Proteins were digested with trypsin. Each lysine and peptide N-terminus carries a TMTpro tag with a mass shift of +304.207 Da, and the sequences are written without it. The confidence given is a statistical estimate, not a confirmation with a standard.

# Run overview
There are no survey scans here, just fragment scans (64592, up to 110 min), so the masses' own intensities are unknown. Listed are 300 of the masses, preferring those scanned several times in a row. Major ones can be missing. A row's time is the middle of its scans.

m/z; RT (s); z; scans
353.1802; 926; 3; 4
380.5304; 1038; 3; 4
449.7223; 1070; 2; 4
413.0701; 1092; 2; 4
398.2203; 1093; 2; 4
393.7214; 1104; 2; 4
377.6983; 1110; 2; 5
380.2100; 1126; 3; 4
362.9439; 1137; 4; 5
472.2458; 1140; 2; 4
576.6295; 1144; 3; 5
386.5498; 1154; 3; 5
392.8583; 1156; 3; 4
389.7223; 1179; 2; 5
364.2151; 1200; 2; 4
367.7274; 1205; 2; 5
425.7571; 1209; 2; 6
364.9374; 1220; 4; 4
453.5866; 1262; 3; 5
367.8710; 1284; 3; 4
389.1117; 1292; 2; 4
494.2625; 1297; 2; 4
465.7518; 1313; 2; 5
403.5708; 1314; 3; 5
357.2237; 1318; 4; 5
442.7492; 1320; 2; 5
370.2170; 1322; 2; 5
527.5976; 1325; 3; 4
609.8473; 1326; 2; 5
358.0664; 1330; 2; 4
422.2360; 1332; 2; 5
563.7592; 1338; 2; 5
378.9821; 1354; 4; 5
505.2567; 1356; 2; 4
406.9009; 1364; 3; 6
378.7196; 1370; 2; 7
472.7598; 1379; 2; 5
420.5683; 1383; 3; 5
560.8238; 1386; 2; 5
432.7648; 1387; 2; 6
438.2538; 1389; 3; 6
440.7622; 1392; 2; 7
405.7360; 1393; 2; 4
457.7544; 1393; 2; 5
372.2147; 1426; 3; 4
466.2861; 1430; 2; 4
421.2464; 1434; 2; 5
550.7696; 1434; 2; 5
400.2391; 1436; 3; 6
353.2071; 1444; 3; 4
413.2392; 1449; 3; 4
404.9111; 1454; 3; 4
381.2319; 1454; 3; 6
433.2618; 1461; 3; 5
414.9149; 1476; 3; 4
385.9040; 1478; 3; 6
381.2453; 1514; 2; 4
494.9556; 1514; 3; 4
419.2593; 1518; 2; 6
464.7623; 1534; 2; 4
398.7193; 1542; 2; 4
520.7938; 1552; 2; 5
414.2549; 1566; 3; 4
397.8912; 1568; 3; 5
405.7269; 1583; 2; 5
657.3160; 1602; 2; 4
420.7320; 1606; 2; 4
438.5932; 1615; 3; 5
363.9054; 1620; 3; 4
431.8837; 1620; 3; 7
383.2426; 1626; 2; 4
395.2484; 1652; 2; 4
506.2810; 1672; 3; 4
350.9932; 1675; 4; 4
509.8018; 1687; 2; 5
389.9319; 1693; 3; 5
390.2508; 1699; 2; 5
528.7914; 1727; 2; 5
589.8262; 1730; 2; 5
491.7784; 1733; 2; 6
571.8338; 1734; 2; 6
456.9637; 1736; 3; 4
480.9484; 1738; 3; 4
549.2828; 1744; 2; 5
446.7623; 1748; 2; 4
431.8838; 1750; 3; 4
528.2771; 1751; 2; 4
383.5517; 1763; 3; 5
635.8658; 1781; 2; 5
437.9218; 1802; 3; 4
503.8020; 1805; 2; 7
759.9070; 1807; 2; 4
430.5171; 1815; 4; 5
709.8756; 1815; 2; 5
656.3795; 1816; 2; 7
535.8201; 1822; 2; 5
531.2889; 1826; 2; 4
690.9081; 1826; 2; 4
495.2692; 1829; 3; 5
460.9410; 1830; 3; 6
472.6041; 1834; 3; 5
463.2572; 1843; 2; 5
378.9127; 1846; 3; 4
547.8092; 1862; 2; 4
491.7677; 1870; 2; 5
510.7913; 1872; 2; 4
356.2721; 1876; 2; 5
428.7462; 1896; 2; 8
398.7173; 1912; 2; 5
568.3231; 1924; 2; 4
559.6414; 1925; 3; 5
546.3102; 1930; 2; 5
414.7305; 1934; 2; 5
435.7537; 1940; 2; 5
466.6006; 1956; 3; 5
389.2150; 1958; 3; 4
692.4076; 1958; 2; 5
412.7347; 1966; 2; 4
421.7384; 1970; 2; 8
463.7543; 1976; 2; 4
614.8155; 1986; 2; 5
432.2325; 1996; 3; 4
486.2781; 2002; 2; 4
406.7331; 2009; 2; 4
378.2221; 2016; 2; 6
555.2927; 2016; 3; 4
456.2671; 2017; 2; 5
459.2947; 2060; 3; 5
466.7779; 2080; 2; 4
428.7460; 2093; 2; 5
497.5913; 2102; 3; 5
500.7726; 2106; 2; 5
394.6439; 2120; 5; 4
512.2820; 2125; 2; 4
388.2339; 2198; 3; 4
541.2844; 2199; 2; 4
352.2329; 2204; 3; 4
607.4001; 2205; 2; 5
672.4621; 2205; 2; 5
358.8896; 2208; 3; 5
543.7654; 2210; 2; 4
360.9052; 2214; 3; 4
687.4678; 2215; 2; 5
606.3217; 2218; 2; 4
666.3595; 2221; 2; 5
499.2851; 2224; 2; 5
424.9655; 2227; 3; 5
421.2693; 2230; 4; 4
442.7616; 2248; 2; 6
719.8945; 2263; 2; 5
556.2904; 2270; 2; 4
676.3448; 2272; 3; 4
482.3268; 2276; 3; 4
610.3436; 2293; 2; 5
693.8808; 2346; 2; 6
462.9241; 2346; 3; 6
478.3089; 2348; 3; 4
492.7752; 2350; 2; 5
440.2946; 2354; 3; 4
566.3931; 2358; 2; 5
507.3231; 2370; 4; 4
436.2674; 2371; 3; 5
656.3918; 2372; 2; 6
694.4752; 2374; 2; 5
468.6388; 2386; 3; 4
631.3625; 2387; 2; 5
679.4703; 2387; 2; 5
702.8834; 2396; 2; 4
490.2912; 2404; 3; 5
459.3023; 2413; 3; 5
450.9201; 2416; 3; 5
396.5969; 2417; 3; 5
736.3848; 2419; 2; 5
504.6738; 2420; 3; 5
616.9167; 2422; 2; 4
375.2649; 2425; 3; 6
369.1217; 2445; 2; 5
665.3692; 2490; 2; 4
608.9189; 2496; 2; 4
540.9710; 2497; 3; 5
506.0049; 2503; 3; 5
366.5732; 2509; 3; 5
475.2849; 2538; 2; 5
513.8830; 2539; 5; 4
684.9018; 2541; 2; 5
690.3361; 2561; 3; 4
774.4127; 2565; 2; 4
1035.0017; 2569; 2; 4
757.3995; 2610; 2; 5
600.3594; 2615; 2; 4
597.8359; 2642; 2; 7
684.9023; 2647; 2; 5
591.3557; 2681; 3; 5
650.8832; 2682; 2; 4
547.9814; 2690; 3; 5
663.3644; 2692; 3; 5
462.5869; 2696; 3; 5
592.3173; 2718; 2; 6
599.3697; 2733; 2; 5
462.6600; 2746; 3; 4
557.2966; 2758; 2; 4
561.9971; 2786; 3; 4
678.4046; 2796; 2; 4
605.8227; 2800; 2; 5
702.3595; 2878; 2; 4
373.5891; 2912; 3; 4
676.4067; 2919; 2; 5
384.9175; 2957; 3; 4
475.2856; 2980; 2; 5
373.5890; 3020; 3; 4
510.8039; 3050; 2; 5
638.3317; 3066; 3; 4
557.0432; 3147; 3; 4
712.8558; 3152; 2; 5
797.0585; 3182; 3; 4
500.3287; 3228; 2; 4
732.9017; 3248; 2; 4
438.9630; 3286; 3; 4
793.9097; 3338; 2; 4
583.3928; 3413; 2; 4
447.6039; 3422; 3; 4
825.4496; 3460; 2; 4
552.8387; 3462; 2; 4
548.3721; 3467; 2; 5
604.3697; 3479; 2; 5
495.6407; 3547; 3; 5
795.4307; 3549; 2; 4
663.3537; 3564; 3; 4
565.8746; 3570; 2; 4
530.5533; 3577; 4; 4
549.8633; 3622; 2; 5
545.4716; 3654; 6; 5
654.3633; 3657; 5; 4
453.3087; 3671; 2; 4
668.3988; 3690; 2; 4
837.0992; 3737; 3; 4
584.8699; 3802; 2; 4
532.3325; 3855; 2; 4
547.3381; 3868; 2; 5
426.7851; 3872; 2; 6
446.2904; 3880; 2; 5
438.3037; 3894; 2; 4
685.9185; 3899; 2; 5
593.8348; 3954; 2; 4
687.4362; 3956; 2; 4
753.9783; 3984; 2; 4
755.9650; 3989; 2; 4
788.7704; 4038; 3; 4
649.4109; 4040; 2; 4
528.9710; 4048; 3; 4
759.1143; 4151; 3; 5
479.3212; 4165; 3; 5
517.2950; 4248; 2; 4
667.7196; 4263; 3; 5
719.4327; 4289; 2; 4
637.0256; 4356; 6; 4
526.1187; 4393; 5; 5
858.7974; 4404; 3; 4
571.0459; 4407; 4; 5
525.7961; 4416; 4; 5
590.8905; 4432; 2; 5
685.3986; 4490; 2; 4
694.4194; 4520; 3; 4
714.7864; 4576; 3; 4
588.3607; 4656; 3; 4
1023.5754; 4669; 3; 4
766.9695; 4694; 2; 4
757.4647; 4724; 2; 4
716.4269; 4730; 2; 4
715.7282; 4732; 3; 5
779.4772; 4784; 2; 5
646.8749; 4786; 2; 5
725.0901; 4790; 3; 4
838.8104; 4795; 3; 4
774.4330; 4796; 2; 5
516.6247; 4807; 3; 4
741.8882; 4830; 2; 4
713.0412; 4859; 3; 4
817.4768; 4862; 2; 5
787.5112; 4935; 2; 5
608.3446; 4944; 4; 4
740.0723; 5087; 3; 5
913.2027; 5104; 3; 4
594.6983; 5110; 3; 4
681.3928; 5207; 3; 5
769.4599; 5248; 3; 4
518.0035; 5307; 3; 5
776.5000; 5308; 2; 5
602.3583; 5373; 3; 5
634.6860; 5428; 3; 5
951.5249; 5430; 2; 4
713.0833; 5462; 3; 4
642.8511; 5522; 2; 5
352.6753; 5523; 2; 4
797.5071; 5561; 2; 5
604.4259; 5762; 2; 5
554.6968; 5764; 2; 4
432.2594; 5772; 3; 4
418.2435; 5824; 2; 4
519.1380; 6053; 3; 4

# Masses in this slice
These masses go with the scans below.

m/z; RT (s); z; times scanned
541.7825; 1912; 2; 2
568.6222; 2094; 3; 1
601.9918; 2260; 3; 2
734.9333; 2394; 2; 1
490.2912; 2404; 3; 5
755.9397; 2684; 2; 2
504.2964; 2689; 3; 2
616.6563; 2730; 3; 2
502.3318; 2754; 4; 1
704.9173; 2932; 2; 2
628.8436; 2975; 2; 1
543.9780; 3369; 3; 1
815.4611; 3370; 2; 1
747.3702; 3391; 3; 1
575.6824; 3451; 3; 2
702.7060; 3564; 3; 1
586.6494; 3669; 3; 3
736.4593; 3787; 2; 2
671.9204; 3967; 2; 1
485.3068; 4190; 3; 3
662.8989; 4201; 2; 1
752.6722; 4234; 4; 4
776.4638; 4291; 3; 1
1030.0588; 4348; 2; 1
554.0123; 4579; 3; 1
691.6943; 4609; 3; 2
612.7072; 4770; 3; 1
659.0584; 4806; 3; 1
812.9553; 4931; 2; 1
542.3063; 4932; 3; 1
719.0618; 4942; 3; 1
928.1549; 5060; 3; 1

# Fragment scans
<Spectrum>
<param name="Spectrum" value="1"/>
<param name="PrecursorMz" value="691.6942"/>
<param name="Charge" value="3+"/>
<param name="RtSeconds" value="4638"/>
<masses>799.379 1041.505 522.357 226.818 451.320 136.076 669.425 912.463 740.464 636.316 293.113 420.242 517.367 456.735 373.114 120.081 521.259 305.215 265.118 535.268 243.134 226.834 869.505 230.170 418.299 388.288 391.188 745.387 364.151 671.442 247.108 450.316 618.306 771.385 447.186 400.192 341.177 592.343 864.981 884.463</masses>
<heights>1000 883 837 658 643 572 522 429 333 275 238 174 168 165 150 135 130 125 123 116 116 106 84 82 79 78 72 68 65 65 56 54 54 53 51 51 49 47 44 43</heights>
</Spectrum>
Assignment: N[Deamidated]DTYLEYEAFAK (prob. 99%)
Ions assigned: 799.379: b4 | 1041.505: b6 | 522.357: y2 | 451.320: y1 | 136.076: imm(Y) | 669.425: y3 | 912.463: b5 | 740.464: y4 | 636.316: b3 | 293.113: EY internal | 420.242: b1 | 120.081: imm(F) | 305.215: tag ion | 265.118: TY internal | 535.268: b2 | 243.134: LE internal | 869.505: y5 | 364.151: YEA internal | 247.108: TY-18 internal | 618.306: b3-18 | 771.385: a4 | 884.463: a5

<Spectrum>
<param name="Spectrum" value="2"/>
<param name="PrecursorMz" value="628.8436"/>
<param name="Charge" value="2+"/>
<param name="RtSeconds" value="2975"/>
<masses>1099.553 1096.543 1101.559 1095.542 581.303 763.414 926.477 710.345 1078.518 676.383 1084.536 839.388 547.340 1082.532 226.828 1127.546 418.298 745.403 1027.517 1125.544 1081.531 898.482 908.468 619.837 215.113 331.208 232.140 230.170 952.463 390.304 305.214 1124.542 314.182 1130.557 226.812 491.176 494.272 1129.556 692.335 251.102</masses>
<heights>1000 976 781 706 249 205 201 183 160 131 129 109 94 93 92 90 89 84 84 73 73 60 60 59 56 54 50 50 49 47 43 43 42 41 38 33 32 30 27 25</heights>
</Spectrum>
Assignment: LEESYVGR (prob. 99%)
Ions assigned: 581.303: y5 | 763.414: b4 | 926.477: b5 | 710.345: y6 | 676.383: b3 | 839.388: y7 | 547.340: b2 | 418.298: b1 | 745.403: b4-18 | 898.482: a5 | 908.468: b5-18 | 619.837: p-18^2+ | 215.113: y2-17 | 331.208: y3 | 232.140: y2 | 390.304: a1 | 305.214: tag ion | 314.182: y3-17 | 494.272: y4 | 692.335: y6-18

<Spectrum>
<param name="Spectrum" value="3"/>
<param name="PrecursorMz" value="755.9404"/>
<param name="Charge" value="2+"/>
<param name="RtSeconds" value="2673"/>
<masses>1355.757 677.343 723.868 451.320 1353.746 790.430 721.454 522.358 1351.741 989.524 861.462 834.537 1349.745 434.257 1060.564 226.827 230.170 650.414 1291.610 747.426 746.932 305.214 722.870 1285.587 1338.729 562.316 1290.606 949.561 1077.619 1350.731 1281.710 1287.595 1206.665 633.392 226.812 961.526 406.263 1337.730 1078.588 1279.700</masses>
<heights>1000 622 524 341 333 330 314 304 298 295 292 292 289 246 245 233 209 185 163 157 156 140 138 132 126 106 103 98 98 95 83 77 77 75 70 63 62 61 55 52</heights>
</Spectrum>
Assignment: EQDIAQAK (prob. 99%)
Ions assigned: 677.343: b3 | 451.320: y1 | 790.430: b4 | 721.454: y4 | 522.358: y2 | 989.524: b6 | 861.462: b5 | 834.537: y5 | 434.257: b1 | 1060.564: b7 | 650.414: y3 | 747.426: p-17^2+ | 746.932: p-18^2+ | 305.214: tag ion | 562.316: b2 | 949.561: y6 | 1077.619: y7 | 633.392: y3-17 | 961.526: a6 | 406.263: a1

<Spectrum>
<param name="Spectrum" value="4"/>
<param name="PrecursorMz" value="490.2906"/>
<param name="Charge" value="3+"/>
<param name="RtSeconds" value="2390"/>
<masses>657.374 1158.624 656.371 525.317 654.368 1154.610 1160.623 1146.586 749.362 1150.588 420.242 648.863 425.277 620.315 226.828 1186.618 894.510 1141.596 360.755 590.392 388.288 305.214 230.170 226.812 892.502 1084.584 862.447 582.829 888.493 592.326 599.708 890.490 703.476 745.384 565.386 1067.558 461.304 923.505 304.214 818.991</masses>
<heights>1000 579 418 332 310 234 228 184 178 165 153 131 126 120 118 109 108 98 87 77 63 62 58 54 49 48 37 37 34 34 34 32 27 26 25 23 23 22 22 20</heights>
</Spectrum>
Assignment: DAEELKR (prob. 90%)
Ions assigned: 525.317: y6^2+ | 749.362: b4 | 420.242: b1 | 425.277: y4^2+ | 620.315: b3 | 360.755: y3^2+ | 590.392: y2-17 | 305.214: tag ion | 862.447: b5 | 592.326: a3 | 703.476: y3-17 | 304.214: y2^2+

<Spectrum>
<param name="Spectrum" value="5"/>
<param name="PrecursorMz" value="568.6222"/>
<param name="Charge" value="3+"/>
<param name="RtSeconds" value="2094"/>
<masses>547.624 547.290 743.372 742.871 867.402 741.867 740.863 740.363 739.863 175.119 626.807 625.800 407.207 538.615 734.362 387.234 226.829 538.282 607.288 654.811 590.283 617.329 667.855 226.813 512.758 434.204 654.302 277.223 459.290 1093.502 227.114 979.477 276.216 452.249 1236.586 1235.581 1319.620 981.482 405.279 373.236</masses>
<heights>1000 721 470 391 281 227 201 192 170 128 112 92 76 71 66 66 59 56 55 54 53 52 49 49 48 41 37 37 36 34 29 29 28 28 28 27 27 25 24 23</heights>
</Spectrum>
Assignment: M[Oxidation]AASRPYAETMR (prob. 90%)
Ions assigned: 547.624: p-64^3+ isotope | 547.290: p-64^3+ | 867.402: y7 | 175.119: y1 | 626.807: y11^2+ | 407.207: y3 | 607.288: y5 | 434.204: y7^2+ | 459.290: b2-64 | 1093.502: y9-17 | 452.249: b1 | 1236.586: y11-17 isotope | 1235.581: y11-17

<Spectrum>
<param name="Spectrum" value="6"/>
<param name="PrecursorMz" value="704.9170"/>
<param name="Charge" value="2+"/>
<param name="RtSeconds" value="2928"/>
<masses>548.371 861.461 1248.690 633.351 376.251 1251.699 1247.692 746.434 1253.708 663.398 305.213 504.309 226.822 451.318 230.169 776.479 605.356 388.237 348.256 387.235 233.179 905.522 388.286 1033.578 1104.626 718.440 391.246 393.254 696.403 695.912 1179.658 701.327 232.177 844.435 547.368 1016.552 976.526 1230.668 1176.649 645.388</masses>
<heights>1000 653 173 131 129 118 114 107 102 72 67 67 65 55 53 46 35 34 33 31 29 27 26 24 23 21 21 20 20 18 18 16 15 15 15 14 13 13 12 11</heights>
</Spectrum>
Assignment: AQELDPK (prob. 99%)
Ions assigned: 548.371: y2 | 861.461: b5 | 633.351: b3 | 376.251: b1 | 746.434: b4 | 663.398: y3 | 305.213: tag ion | 504.309: b2 | 451.318: y1 | 776.479: y4 | 605.356: a3 | 348.256: a1 | 905.522: y5 | 1033.578: y6 | 718.440: a4 | 696.403: p-17^2+ | 695.912: p-18^2+ | 844.435: b5-17 | 1016.552: y6-17 | 645.388: y3-18

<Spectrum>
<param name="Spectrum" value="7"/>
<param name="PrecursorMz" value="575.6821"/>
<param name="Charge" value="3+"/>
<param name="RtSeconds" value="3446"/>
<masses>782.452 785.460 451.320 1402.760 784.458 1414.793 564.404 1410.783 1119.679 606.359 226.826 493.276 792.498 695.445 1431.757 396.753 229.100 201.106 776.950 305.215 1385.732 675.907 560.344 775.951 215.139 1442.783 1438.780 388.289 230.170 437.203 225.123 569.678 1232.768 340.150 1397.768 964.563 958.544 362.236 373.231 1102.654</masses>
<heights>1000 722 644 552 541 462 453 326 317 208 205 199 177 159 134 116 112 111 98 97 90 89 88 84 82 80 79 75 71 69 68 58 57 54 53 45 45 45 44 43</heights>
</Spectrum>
Assignment: GMLPTNKLSR (prob. 90%)
Ions assigned: 1119.679: y7 | 606.359: b3 | 493.276: b2 | 305.215: tag ion | 675.907: b7^2+ | 560.344: y7^2+ | 569.678: p-18^3+ | 1232.768: y8 | 362.236: b1 | 1102.654: y7-17

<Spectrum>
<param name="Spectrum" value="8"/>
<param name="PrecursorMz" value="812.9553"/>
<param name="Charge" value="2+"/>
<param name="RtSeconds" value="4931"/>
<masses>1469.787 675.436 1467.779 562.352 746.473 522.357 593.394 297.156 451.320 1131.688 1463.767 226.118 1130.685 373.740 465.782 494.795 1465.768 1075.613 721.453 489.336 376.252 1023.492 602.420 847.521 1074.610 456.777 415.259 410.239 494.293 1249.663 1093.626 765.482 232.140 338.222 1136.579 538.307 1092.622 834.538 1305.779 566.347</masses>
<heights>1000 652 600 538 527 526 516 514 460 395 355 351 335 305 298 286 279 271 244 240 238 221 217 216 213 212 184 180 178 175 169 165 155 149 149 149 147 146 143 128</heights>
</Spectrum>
Assignment: ALIYMASLPEGR (prob. 90%)
Ions assigned: 489.336: b2 | 376.252: b1 | 1023.492: y9 | 602.420: b3 | 1249.663: y11 | 765.482: b4 | 232.140: y2 | 1136.579: y10
Probable second peptide in the scan: SVAIATTGSLVPQALQAAK (3+, m/z 812.15): 451.320: y1 | 522.357: y2 | 562.352: b3 | 593.394: y3 | 675.436: b4 | 721.453: y4 | 746.473: b5 | 834.538: y5 | 847.521: b6 | 1092.622: b9 | 1130.685: y8

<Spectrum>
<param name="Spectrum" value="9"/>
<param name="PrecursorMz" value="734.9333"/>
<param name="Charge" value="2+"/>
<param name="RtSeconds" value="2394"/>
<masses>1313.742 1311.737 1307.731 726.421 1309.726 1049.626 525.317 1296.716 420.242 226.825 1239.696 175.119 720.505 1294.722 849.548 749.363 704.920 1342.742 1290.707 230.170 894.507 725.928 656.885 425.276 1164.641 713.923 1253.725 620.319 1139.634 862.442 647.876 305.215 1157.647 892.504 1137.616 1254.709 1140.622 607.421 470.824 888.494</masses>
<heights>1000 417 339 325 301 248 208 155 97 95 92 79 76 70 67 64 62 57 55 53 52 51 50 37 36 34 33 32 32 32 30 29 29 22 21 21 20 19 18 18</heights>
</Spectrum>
Same neutral mass as scan 4, in a different charge state and at about the same time. Recurring here: scan 4's b1, b3, b4, b5, y4^2+ and y6^2+.
Assignment: DAEELKR (prob. 98%)
Ions assigned: 726.421: p-17^2+ | 1049.626: y6 | 525.317: y6^2+ | 420.242: b1 | 175.119: y1 | 720.505: y3 | 849.548: y4 | 749.363: b4 | 725.928: p-18^2+ | 425.276: y4^2+ | 620.319: b3 | 862.442: b5 | 647.876: b6^2+ | 305.215: tag ion | 607.421: y2

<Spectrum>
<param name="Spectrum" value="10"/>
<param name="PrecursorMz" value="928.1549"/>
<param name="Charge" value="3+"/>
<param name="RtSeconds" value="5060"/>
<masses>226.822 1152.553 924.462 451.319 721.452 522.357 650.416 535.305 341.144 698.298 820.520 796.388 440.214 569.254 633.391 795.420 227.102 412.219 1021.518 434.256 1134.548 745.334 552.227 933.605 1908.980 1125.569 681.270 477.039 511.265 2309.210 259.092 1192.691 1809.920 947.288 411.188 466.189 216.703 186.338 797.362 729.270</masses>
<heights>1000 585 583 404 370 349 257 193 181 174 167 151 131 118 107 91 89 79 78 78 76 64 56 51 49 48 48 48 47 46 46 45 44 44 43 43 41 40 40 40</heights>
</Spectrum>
Assignment: ETPYEPMPENVEEIVAQAK (prob. 99%)
Ions assigned: 1152.553: b7 | 924.462: b5 | 451.319: y1 | 721.452: y4 | 522.357: y2 | 650.416: y3 | 535.305: b2 | 341.144: PEN internal | 698.298: PENVEE internal | 820.520: y5 | 440.214: PENV internal | 569.254: PENVE internal | 633.391: y3-17 | 795.420: b4 | 227.102: EP internal | 1021.518: b6 | 434.256: b1 | 1134.548: b7-18 | 933.605: y6 | 259.092: EE internal

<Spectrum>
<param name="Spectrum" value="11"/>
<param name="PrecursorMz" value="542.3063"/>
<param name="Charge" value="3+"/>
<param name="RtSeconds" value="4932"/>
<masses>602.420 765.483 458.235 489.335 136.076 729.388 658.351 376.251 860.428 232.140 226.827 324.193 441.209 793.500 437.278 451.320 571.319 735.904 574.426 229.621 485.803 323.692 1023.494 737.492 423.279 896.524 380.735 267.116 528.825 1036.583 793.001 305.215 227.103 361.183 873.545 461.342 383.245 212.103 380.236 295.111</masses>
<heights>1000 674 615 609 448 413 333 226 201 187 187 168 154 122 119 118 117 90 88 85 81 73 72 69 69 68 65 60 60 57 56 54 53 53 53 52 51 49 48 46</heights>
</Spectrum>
Same neutral mass as scan 8, at another charge and at about the same time. Shared peaks include scan 8's b1, b2, b3, b4, y2 and y9.
Assignment: ALIYMASLPEGR (prob. 99%)
Ions assigned: 602.420: b3 | 765.483: b4 | 458.235: y4 | 489.335: b2 | 136.076: imm(Y) | 729.388: y7 | 658.351: y6 | 376.251: b1 | 860.428: y8 | 232.140: y2 | 441.209: y4-17 | 571.319: y5 | 574.426: a3 | 229.621: y4^2+ | 1023.494: y9 | 737.492: a4 | 896.524: b5 | 267.116: YM-28 internal | 1036.583: b7-18 | 305.215: tag ion | 227.103: PE internal | 361.183: y3 | 461.342: a2 | 295.111: YM internal

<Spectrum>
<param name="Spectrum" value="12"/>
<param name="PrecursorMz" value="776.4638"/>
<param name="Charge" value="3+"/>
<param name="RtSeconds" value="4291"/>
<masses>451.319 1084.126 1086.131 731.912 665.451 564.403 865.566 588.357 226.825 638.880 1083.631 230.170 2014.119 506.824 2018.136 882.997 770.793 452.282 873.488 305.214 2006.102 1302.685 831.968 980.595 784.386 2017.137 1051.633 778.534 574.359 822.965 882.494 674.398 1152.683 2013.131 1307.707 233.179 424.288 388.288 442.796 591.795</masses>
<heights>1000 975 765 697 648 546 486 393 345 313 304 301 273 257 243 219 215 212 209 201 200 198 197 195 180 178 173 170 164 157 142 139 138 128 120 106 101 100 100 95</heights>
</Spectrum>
Assignment: FKQYTADSLTLK (prob. 99%)
Ions assigned: 451.319: y1 | 731.912: b7^2+ | 665.451: y3 | 564.403: y2 | 865.566: y5 | 588.357: b4^2+ | 638.880: b5^2+ | 506.824: b3^2+ | 882.997: b10^2+ isotope | 770.793: p-17^3+ | 452.282: b1 | 873.488: b10-18^2+ | 305.214: tag ion | 831.968: b9^2+ | 980.595: y6 | 1051.633: y7 | 778.534: y4 | 822.965: b9-18^2+ | 882.494: b10^2+ | 674.398: b6^2+ | 1152.683: y8 | 424.288: a1 | 442.796: b2^2+

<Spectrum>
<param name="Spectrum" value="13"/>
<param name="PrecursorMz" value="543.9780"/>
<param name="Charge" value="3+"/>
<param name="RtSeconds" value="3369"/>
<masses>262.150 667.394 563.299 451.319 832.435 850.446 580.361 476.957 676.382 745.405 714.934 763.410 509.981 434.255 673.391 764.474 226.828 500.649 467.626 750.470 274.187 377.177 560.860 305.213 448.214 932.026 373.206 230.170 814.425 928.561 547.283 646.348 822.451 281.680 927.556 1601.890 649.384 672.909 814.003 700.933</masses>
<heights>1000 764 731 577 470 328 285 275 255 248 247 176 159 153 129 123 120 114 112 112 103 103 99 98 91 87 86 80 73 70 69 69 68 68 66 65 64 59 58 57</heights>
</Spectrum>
Assignment: EELSSISEK (prob. 99%)
Ions assigned: 667.394: y3 | 563.299: b2 | 451.319: y1 | 832.435: b5-18 | 850.446: b5 | 580.361: y2 | 676.382: b3 | 745.405: b4-18 | 763.410: b4 | 434.255: b1 | 305.213: tag ion | 822.451: a5 | 281.680: y2-18^2+ | 649.384: y3-18
Probable second peptide in the scan: KRPFYQVVVADSR (4+, m/z 544.07): 262.150: y2 | 377.177: y3 | 448.214: y4 | 547.283: y5 | 646.348: y6

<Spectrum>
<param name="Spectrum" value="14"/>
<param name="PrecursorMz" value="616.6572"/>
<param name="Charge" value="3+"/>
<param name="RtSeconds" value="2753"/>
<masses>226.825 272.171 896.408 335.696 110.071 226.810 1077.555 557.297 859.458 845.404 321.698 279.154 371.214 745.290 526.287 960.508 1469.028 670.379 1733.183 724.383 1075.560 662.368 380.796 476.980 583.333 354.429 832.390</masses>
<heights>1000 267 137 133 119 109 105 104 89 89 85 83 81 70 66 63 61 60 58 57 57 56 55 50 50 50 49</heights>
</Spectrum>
Assignment: HDIAM[Oxidation]TGEVTLQGR (prob. 90%)
Ions assigned: 335.696: b3^2+ | 110.071: imm(H) | 557.297: b2 | 859.458: y8 | 279.154: b2^2+ | 371.214: b4^2+ | 960.508: y9 | 670.379: b3

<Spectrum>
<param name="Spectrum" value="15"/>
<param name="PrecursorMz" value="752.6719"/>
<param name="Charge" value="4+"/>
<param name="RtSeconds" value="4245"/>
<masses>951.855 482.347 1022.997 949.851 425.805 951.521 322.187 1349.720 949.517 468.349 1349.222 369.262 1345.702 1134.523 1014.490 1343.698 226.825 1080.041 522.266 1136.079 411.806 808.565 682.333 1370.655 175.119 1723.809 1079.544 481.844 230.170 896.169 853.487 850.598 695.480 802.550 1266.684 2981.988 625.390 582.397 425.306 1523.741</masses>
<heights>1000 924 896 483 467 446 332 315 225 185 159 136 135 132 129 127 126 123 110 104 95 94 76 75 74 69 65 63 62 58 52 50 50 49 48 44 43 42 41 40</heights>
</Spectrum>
Assignment: KLIPPSQTFPRPAPMSEAEFR (prob. 90%)
Ions assigned: 482.347: b3^2+ | 1022.997: y18^2+ | 425.805: b2^2+ | 322.187: y2 | 369.262: b1^2+ | 1134.523: y10 | 1014.490: y18-17^2+ | 1080.041: y19^2+ isotope | 522.266: y4 | 1136.079: y20^2+ | 682.333: y18^3+ | 1370.655: y12-17 | 175.119: y1 | 1079.544: y19^2+ | 896.169: b19^3+ | 850.598: b2 | 625.390: b11^3+

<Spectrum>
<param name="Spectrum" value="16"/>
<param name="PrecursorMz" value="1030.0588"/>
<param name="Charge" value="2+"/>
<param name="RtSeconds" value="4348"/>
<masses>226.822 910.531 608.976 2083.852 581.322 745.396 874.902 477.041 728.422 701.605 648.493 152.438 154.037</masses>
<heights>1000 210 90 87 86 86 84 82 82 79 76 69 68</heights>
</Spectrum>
Assignment: no confident match

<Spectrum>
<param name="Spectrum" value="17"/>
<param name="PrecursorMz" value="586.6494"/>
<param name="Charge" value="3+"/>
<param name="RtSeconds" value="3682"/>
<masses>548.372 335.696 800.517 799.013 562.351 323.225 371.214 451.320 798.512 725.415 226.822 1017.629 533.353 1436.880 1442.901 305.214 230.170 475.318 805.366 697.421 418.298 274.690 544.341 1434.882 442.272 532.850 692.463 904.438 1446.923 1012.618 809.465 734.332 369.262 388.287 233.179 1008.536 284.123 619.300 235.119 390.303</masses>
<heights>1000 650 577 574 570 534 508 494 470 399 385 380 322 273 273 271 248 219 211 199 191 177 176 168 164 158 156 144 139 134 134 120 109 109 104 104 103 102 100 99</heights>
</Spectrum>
Assignment: HLDALVADEDLSR (prob. 99%)
Ions assigned: 335.696: b3^2+ | 371.214: b4^2+ | 305.214: tag ion | 805.366: y7 | 442.272: b1 | 904.438: y8 | 734.332: y6 | 619.300: y5

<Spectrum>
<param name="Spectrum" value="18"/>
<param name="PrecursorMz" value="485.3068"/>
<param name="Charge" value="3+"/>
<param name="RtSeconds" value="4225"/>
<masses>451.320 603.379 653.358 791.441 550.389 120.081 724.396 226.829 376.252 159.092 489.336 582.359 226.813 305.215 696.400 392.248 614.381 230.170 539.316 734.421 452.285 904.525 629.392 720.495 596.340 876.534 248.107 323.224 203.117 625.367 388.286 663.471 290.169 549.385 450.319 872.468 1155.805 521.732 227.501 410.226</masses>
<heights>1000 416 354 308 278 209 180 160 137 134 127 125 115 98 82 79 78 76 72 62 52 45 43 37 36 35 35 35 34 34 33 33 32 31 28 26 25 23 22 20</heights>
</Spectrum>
Assignment: AINMGLVK (prob. 99%)
Ions assigned: 451.320: y1 | 603.379: b3 | 791.441: b5 | 550.389: y2 | 376.252: b1 | 489.336: b2 | 305.215: tag ion | 734.421: b4 | 904.525: b6 | 720.495: y4 | 876.534: a6 | 663.471: y3

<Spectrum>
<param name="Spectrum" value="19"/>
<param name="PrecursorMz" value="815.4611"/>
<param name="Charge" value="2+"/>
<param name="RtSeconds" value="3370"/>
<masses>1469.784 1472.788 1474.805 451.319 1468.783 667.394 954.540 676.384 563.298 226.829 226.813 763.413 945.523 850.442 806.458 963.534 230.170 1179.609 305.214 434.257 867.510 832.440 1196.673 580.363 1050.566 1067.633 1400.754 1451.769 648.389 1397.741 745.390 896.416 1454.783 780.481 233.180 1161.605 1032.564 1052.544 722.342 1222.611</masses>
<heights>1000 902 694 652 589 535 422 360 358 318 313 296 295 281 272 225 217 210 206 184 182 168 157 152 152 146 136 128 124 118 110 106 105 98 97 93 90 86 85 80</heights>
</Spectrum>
The same neutral mass as scan 13, at another charge and at about the same time. The peaks in common include that scan's b1, b2, b3, b4, b5, y1, y2 and y3.
Assignment: EELSSISEK (prob. 99%)
Ions assigned: 451.319: y1 | 667.394: y3 | 954.540: y6 | 676.384: b3 | 563.298: b2 | 763.413: b4 | 945.523: b6-18 | 850.442: b5 | 806.458: p-18^2+ | 963.534: b6 | 1179.609: b8 | 305.214: tag ion | 434.257: b1 | 867.510: y5 | 832.440: b5-18 | 1196.673: y8 | 580.363: y2 | 1050.566: b7 | 1067.633: y7 | 648.389: a3 | 780.481: y4 | 1161.605: b8-18 | 1032.564: b7-18

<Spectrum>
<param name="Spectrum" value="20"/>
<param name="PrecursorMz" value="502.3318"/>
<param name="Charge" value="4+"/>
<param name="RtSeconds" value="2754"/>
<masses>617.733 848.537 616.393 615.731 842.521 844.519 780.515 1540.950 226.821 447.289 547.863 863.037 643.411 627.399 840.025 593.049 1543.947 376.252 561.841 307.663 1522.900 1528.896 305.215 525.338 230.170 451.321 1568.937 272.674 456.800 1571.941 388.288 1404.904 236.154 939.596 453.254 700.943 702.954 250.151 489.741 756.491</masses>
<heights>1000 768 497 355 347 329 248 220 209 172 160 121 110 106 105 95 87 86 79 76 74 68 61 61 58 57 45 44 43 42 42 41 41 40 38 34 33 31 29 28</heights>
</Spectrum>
Assignment: AAPVIRPNKK (prob. 90%)
Ions assigned: 780.515: y8^2+ | 447.289: b2 | 547.863: y4^2+ | 643.411: b4 | 376.252: b1 | 305.215: tag ion | 451.321: y1 | 456.800: b6^2+ | 756.491: b5

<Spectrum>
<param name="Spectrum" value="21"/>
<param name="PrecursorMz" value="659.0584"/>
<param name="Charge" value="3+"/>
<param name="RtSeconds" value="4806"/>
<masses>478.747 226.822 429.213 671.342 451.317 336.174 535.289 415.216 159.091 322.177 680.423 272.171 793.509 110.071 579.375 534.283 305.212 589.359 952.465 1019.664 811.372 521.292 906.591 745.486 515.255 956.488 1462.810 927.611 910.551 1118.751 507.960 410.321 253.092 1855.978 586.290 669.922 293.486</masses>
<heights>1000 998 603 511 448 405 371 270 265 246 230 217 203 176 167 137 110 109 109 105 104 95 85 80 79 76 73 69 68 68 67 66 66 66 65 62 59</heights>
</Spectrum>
Assignment: DNHWVILLTQK (prob. 99%)
Ions assigned: 478.747: b5^2+ | 429.213: b4^2+ | 671.342: b3 | 451.317: y1 | 336.174: b3^2+ | 535.289: b6^2+ | 159.091: imm(W) | 680.423: y3 | 793.509: y4 | 110.071: imm(H) | 579.375: y2 | 534.283: b2 | 305.212: tag ion | 906.591: y5 | 956.488: b5 | 1118.751: y7

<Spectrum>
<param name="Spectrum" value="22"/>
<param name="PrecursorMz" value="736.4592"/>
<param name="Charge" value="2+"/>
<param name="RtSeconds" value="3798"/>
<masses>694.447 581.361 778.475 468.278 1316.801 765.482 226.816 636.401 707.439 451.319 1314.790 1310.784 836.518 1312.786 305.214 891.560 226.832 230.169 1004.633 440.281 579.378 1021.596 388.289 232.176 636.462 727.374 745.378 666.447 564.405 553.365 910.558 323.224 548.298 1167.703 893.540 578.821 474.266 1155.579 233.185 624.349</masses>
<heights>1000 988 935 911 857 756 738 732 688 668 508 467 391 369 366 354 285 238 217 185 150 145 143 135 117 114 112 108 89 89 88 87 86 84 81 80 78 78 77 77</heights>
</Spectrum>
Assignment: YLIAAGQK (prob. 99%)
Ions assigned: 694.447: b3 | 581.361: b2 | 778.475: y5 | 468.278: b1 | 765.482: b4 | 636.401: y3 | 707.439: y4 | 451.319: y1 | 836.518: b5 | 305.214: tag ion | 891.560: y6 | 1004.633: y7 | 440.281: a1 | 579.378: y2 | 1021.596: b7 | 666.447: a3 | 553.365: a2 | 893.540: b6

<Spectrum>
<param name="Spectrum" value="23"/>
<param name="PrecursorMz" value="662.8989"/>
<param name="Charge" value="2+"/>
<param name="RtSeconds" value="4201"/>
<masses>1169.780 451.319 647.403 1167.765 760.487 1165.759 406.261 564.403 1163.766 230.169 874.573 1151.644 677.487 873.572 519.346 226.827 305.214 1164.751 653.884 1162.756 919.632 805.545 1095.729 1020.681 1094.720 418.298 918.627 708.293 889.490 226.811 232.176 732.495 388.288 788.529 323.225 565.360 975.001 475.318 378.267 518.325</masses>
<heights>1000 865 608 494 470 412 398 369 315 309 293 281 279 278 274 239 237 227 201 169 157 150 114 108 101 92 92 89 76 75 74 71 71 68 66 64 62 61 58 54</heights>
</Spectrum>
Assignment: unidentified

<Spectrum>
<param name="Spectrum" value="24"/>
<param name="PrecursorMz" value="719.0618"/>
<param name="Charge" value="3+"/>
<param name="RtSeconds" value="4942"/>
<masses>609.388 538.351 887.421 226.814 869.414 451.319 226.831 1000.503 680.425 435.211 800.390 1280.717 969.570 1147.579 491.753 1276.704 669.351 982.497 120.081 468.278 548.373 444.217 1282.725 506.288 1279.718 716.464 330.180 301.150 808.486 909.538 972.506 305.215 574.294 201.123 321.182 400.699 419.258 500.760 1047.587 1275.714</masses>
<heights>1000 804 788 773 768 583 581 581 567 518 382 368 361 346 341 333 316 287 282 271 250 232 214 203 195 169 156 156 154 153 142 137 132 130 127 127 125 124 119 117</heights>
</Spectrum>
Assignment: NSYMSIFVTQAASK (prob. 99%)
Ions assigned: 609.388: y3 | 538.351: y2 | 887.421: b5 | 869.414: b5-18 | 451.319: y1 | 1000.503: b6 | 680.425: y4 | 800.390: b4 | 1147.579: b7 | 669.351: b3 | 982.497: b6-18 | 120.081: imm(F) | 506.288: b2 | 301.150: TQA internal | 808.486: y5 | 909.538: y6 | 972.506: a6 | 305.215: tag ion | 201.123: SI internal | 419.258: b1

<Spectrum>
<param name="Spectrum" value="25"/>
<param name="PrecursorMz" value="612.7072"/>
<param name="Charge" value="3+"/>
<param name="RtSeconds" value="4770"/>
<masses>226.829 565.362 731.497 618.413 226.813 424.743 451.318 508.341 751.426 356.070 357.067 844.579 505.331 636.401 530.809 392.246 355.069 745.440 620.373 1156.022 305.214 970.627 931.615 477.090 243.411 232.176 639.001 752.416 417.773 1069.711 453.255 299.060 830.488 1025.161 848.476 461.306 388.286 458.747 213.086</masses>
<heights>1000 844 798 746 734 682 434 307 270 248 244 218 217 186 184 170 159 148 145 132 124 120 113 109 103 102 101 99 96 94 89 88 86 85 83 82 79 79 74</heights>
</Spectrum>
Assignment: SILLLSGPN[Deamidated]AGGK (prob. 99%)
Ions assigned: 565.362: y3 | 731.497: b4 | 618.413: b3 | 424.743: y6^2+ | 451.318: y1 | 508.341: y2 | 751.426: y5 | 844.579: b5 | 505.331: b2 | 636.401: y4 | 392.246: b1 | 305.214: tag ion | 970.627: b7-18 | 931.615: b6 | 453.255: y7^2+ | 848.476: y6 | 213.086: PN[Deamidated] internal

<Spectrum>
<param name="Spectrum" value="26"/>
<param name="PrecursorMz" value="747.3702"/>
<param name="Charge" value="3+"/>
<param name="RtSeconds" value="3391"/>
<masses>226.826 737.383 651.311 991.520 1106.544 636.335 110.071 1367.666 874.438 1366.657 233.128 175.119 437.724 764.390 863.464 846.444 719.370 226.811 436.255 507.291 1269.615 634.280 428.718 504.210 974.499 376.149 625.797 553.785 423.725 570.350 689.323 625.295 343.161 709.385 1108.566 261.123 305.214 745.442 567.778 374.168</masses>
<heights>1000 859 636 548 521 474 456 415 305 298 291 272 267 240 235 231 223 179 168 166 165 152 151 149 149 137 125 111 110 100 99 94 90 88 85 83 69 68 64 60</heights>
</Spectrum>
Assignment: MAETHPYN[Deamidated]QVIPYTDR (prob. 99%)
Ions assigned: 737.383: b4 | 651.311: y5 | 991.520: y8 | 1106.544: y9 | 636.335: b3 | 110.071: imm(H) | 1367.666: y11 isotope | 874.438: b5 | 1366.657: y11 | 233.128: PY-28 internal | 175.119: y1 | 437.724: b5^2+ | 764.390: y6 | 863.464: y7 | 846.444: y7-17 | 719.370: b4-18 | 436.255: b1 | 507.291: b2 | 1269.615: y10 | 634.280: y5-17 | 428.718: b5-18^2+ | 504.210: PYN[Deamidated]Q internal | 974.499: y8-17 | 376.149: PYN[Deamidated] internal | 625.797: b8^2+ isotope | 553.785: y9^2+ | 423.725: y7-17^2+ | 689.323: b9^2+ | 625.295: b8^2+ | 343.161: N[Deamidated]QV internal | 709.385: a4 | 261.123: PY internal | 305.214: tag ion | 567.778: b7^2+ | 374.168: y3-17

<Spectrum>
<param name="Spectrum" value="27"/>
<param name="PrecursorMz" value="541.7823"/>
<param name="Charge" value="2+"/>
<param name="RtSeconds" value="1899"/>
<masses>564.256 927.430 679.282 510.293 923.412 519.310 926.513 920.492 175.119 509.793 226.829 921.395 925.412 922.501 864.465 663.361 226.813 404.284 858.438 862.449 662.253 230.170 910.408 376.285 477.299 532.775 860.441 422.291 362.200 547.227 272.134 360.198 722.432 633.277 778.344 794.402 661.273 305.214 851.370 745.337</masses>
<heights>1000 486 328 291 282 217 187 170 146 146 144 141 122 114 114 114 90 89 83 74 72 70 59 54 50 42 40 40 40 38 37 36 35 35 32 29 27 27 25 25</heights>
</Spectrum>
Assignment: VN[Deamidated]SGMNR (prob. 99%)
Ions assigned: 564.256: y5 | 679.282: y6 | 519.310: b2 | 175.119: y1 | 663.361: b4 | 404.284: b1 | 662.253: y6-17 | 376.285: a1 | 532.775: p-18^2+ | 547.227: y5-17 | 272.134: y2-17 | 794.402: b5 | 661.273: y6-18 | 305.214: tag ion

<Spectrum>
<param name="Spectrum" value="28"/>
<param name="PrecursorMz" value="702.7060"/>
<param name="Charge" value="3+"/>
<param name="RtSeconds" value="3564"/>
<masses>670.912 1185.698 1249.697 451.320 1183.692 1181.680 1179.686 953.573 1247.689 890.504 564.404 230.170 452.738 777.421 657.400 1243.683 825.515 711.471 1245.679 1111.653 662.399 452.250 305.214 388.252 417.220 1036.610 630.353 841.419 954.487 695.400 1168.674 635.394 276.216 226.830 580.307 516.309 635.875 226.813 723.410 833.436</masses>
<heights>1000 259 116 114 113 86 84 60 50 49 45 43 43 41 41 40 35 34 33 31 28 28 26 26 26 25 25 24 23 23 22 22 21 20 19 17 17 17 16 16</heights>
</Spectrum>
Assignment: VGEENAAALGEYM[Oxidation]K (prob. 60%)
Ions assigned: 451.320: y1 | 305.214: tag ion | 833.436: b5
Probable second peptide in the scan: M[Oxidation]GANFLK (2+, m/z 702.91): 564.404: y2 | 580.307: b3 | 711.471: y3 | 825.515: y4 | 841.419: b5 | 953.573: y6

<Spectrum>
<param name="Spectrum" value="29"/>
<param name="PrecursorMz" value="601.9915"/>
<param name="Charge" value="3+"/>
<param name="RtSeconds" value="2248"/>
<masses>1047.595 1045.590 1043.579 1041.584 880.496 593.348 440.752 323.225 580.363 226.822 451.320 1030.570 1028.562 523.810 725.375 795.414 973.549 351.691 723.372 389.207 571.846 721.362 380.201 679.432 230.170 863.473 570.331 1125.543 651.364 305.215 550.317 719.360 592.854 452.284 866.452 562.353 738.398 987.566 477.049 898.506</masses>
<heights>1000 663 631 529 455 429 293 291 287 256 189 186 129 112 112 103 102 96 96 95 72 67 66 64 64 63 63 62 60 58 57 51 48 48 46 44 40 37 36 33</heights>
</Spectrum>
Assignment: STGTSGAGSDVEK (prob. 90%)
Ions assigned: 580.363: y2 | 451.320: y1 | 795.414: b6 | 679.432: y3 | 863.473: y5-18 | 1125.543: b10 | 651.364: b4 | 305.215: tag ion | 550.317: b3 | 866.452: b7 | 562.353: y2-18 | 738.398: b5

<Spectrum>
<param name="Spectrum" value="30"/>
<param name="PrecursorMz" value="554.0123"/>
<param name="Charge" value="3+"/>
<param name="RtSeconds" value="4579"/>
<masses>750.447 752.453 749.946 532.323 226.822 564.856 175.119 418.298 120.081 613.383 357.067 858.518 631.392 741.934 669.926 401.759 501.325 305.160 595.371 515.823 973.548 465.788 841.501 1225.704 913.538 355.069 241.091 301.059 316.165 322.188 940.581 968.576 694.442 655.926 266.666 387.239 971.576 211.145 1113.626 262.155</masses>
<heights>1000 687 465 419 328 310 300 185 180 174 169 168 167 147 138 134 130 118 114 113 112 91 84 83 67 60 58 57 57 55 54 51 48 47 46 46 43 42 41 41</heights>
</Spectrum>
Assignment: IIRDQVVPLFR (prob. 99%)
Ions assigned: 532.323: y4 | 564.856: b7^2+ | 175.119: y1 | 418.298: b1 | 120.081: imm(F) | 613.383: b8^2+ | 858.518: y7 | 631.392: y5 | 669.926: b9^2+ | 401.759: b4^2+ | 305.160: y2-17 | 973.548: y8 | 465.788: b5^2+ | 841.501: y7-17 | 1225.704: y10-17 | 913.538: b5-17 | 322.188: y2 | 266.666: y4^2+ | 211.145: PL internal

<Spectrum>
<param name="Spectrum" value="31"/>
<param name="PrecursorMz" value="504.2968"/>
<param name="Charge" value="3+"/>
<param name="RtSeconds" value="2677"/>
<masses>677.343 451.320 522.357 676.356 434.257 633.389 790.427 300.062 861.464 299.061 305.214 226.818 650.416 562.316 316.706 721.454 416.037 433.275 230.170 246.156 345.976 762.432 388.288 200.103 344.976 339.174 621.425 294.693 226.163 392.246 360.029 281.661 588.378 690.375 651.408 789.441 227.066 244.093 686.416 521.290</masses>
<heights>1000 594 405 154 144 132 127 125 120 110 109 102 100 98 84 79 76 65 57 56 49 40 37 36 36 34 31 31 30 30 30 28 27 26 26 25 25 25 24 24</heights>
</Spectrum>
The same neutral mass as scan 3, in a different charge state and at about the same time. The peaks in common include scan 3's b2, b3, b4, b5, y1, y2, y3 and y4.
Assignment: EQDIAQAK (prob. 99%)
Ions assigned: 677.343: b3 | 451.320: y1 | 522.357: y2 | 434.257: b1 | 633.389: y3-17 | 790.427: b4 | 861.464: b5 | 305.214: tag ion | 650.416: y3 | 562.316: b2 | 721.454: y4 | 762.432: a4 | 200.103: AQ internal | 226.163: y1^2+ | 244.093: QD internal

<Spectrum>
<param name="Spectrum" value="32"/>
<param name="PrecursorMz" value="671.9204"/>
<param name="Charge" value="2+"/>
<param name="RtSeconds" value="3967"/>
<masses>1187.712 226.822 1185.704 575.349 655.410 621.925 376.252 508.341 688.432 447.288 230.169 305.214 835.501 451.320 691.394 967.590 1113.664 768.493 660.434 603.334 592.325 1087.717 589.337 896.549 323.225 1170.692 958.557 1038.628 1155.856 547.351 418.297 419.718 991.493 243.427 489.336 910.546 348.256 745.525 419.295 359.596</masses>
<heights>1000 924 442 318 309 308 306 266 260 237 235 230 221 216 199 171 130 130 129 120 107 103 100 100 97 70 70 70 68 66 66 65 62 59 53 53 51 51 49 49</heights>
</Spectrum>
Assignment: AAQLFGK (prob. 95%)
Ions assigned: 575.349: b3 | 655.410: y3 | 376.252: b1 | 508.341: y2 | 688.432: b4 | 447.288: b2 | 305.214: tag ion | 835.501: b5 | 451.320: y1 | 967.590: y6 | 768.493: y4 | 660.434: a4 | 896.549: y5 | 547.351: a3 | 348.256: a1 | 419.295: a2

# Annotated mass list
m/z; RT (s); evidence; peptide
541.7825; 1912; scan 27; VN[Deamidated]SGMNR
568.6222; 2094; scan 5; M[Oxidation]AASRPYAETMR
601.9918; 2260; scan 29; STGTSGAGSDVEK
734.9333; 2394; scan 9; DAEELKR
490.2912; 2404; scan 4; DAEELKR
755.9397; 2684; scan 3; EQDIAQAK
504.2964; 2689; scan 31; EQDIAQAK
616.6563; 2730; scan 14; HDIAM[Oxidation]TGEVTLQGR
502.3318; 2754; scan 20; AAPVIRPNKK
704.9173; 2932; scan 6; AQELDPK
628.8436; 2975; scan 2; LEESYVGR
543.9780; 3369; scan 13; EELSSISEK
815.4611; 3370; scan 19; EELSSISEK
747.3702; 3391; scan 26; MAETHPYN[Deamidated]QVIPYTDR
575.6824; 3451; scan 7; GMLPTNKLSR
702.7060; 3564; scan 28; VGEENAAALGEYM[Oxidation]K (uncertain)
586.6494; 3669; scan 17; HLDALVADEDLSR
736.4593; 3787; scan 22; YLIAAGQK
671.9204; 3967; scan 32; AAQLFGK
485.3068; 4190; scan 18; AINMGLVK
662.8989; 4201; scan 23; not assigned
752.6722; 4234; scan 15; KLIPPSQTFPRPAPMSEAEFR
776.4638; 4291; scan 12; FKQYTADSLTLK
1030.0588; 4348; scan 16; not assigned
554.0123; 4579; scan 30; IIRDQVVPLFR
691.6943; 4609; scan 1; N[Deamidated]DTYLEYEAFAK
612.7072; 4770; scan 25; SILLLSGPN[Deamidated]AGGK
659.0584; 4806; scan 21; DNHWVILLTQK
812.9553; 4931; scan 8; ALIYMASLPEGR
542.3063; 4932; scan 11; ALIYMASLPEGR
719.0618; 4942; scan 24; NSYMSIFVTQAASK
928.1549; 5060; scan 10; ETPYEPMPENVEEIVAQAK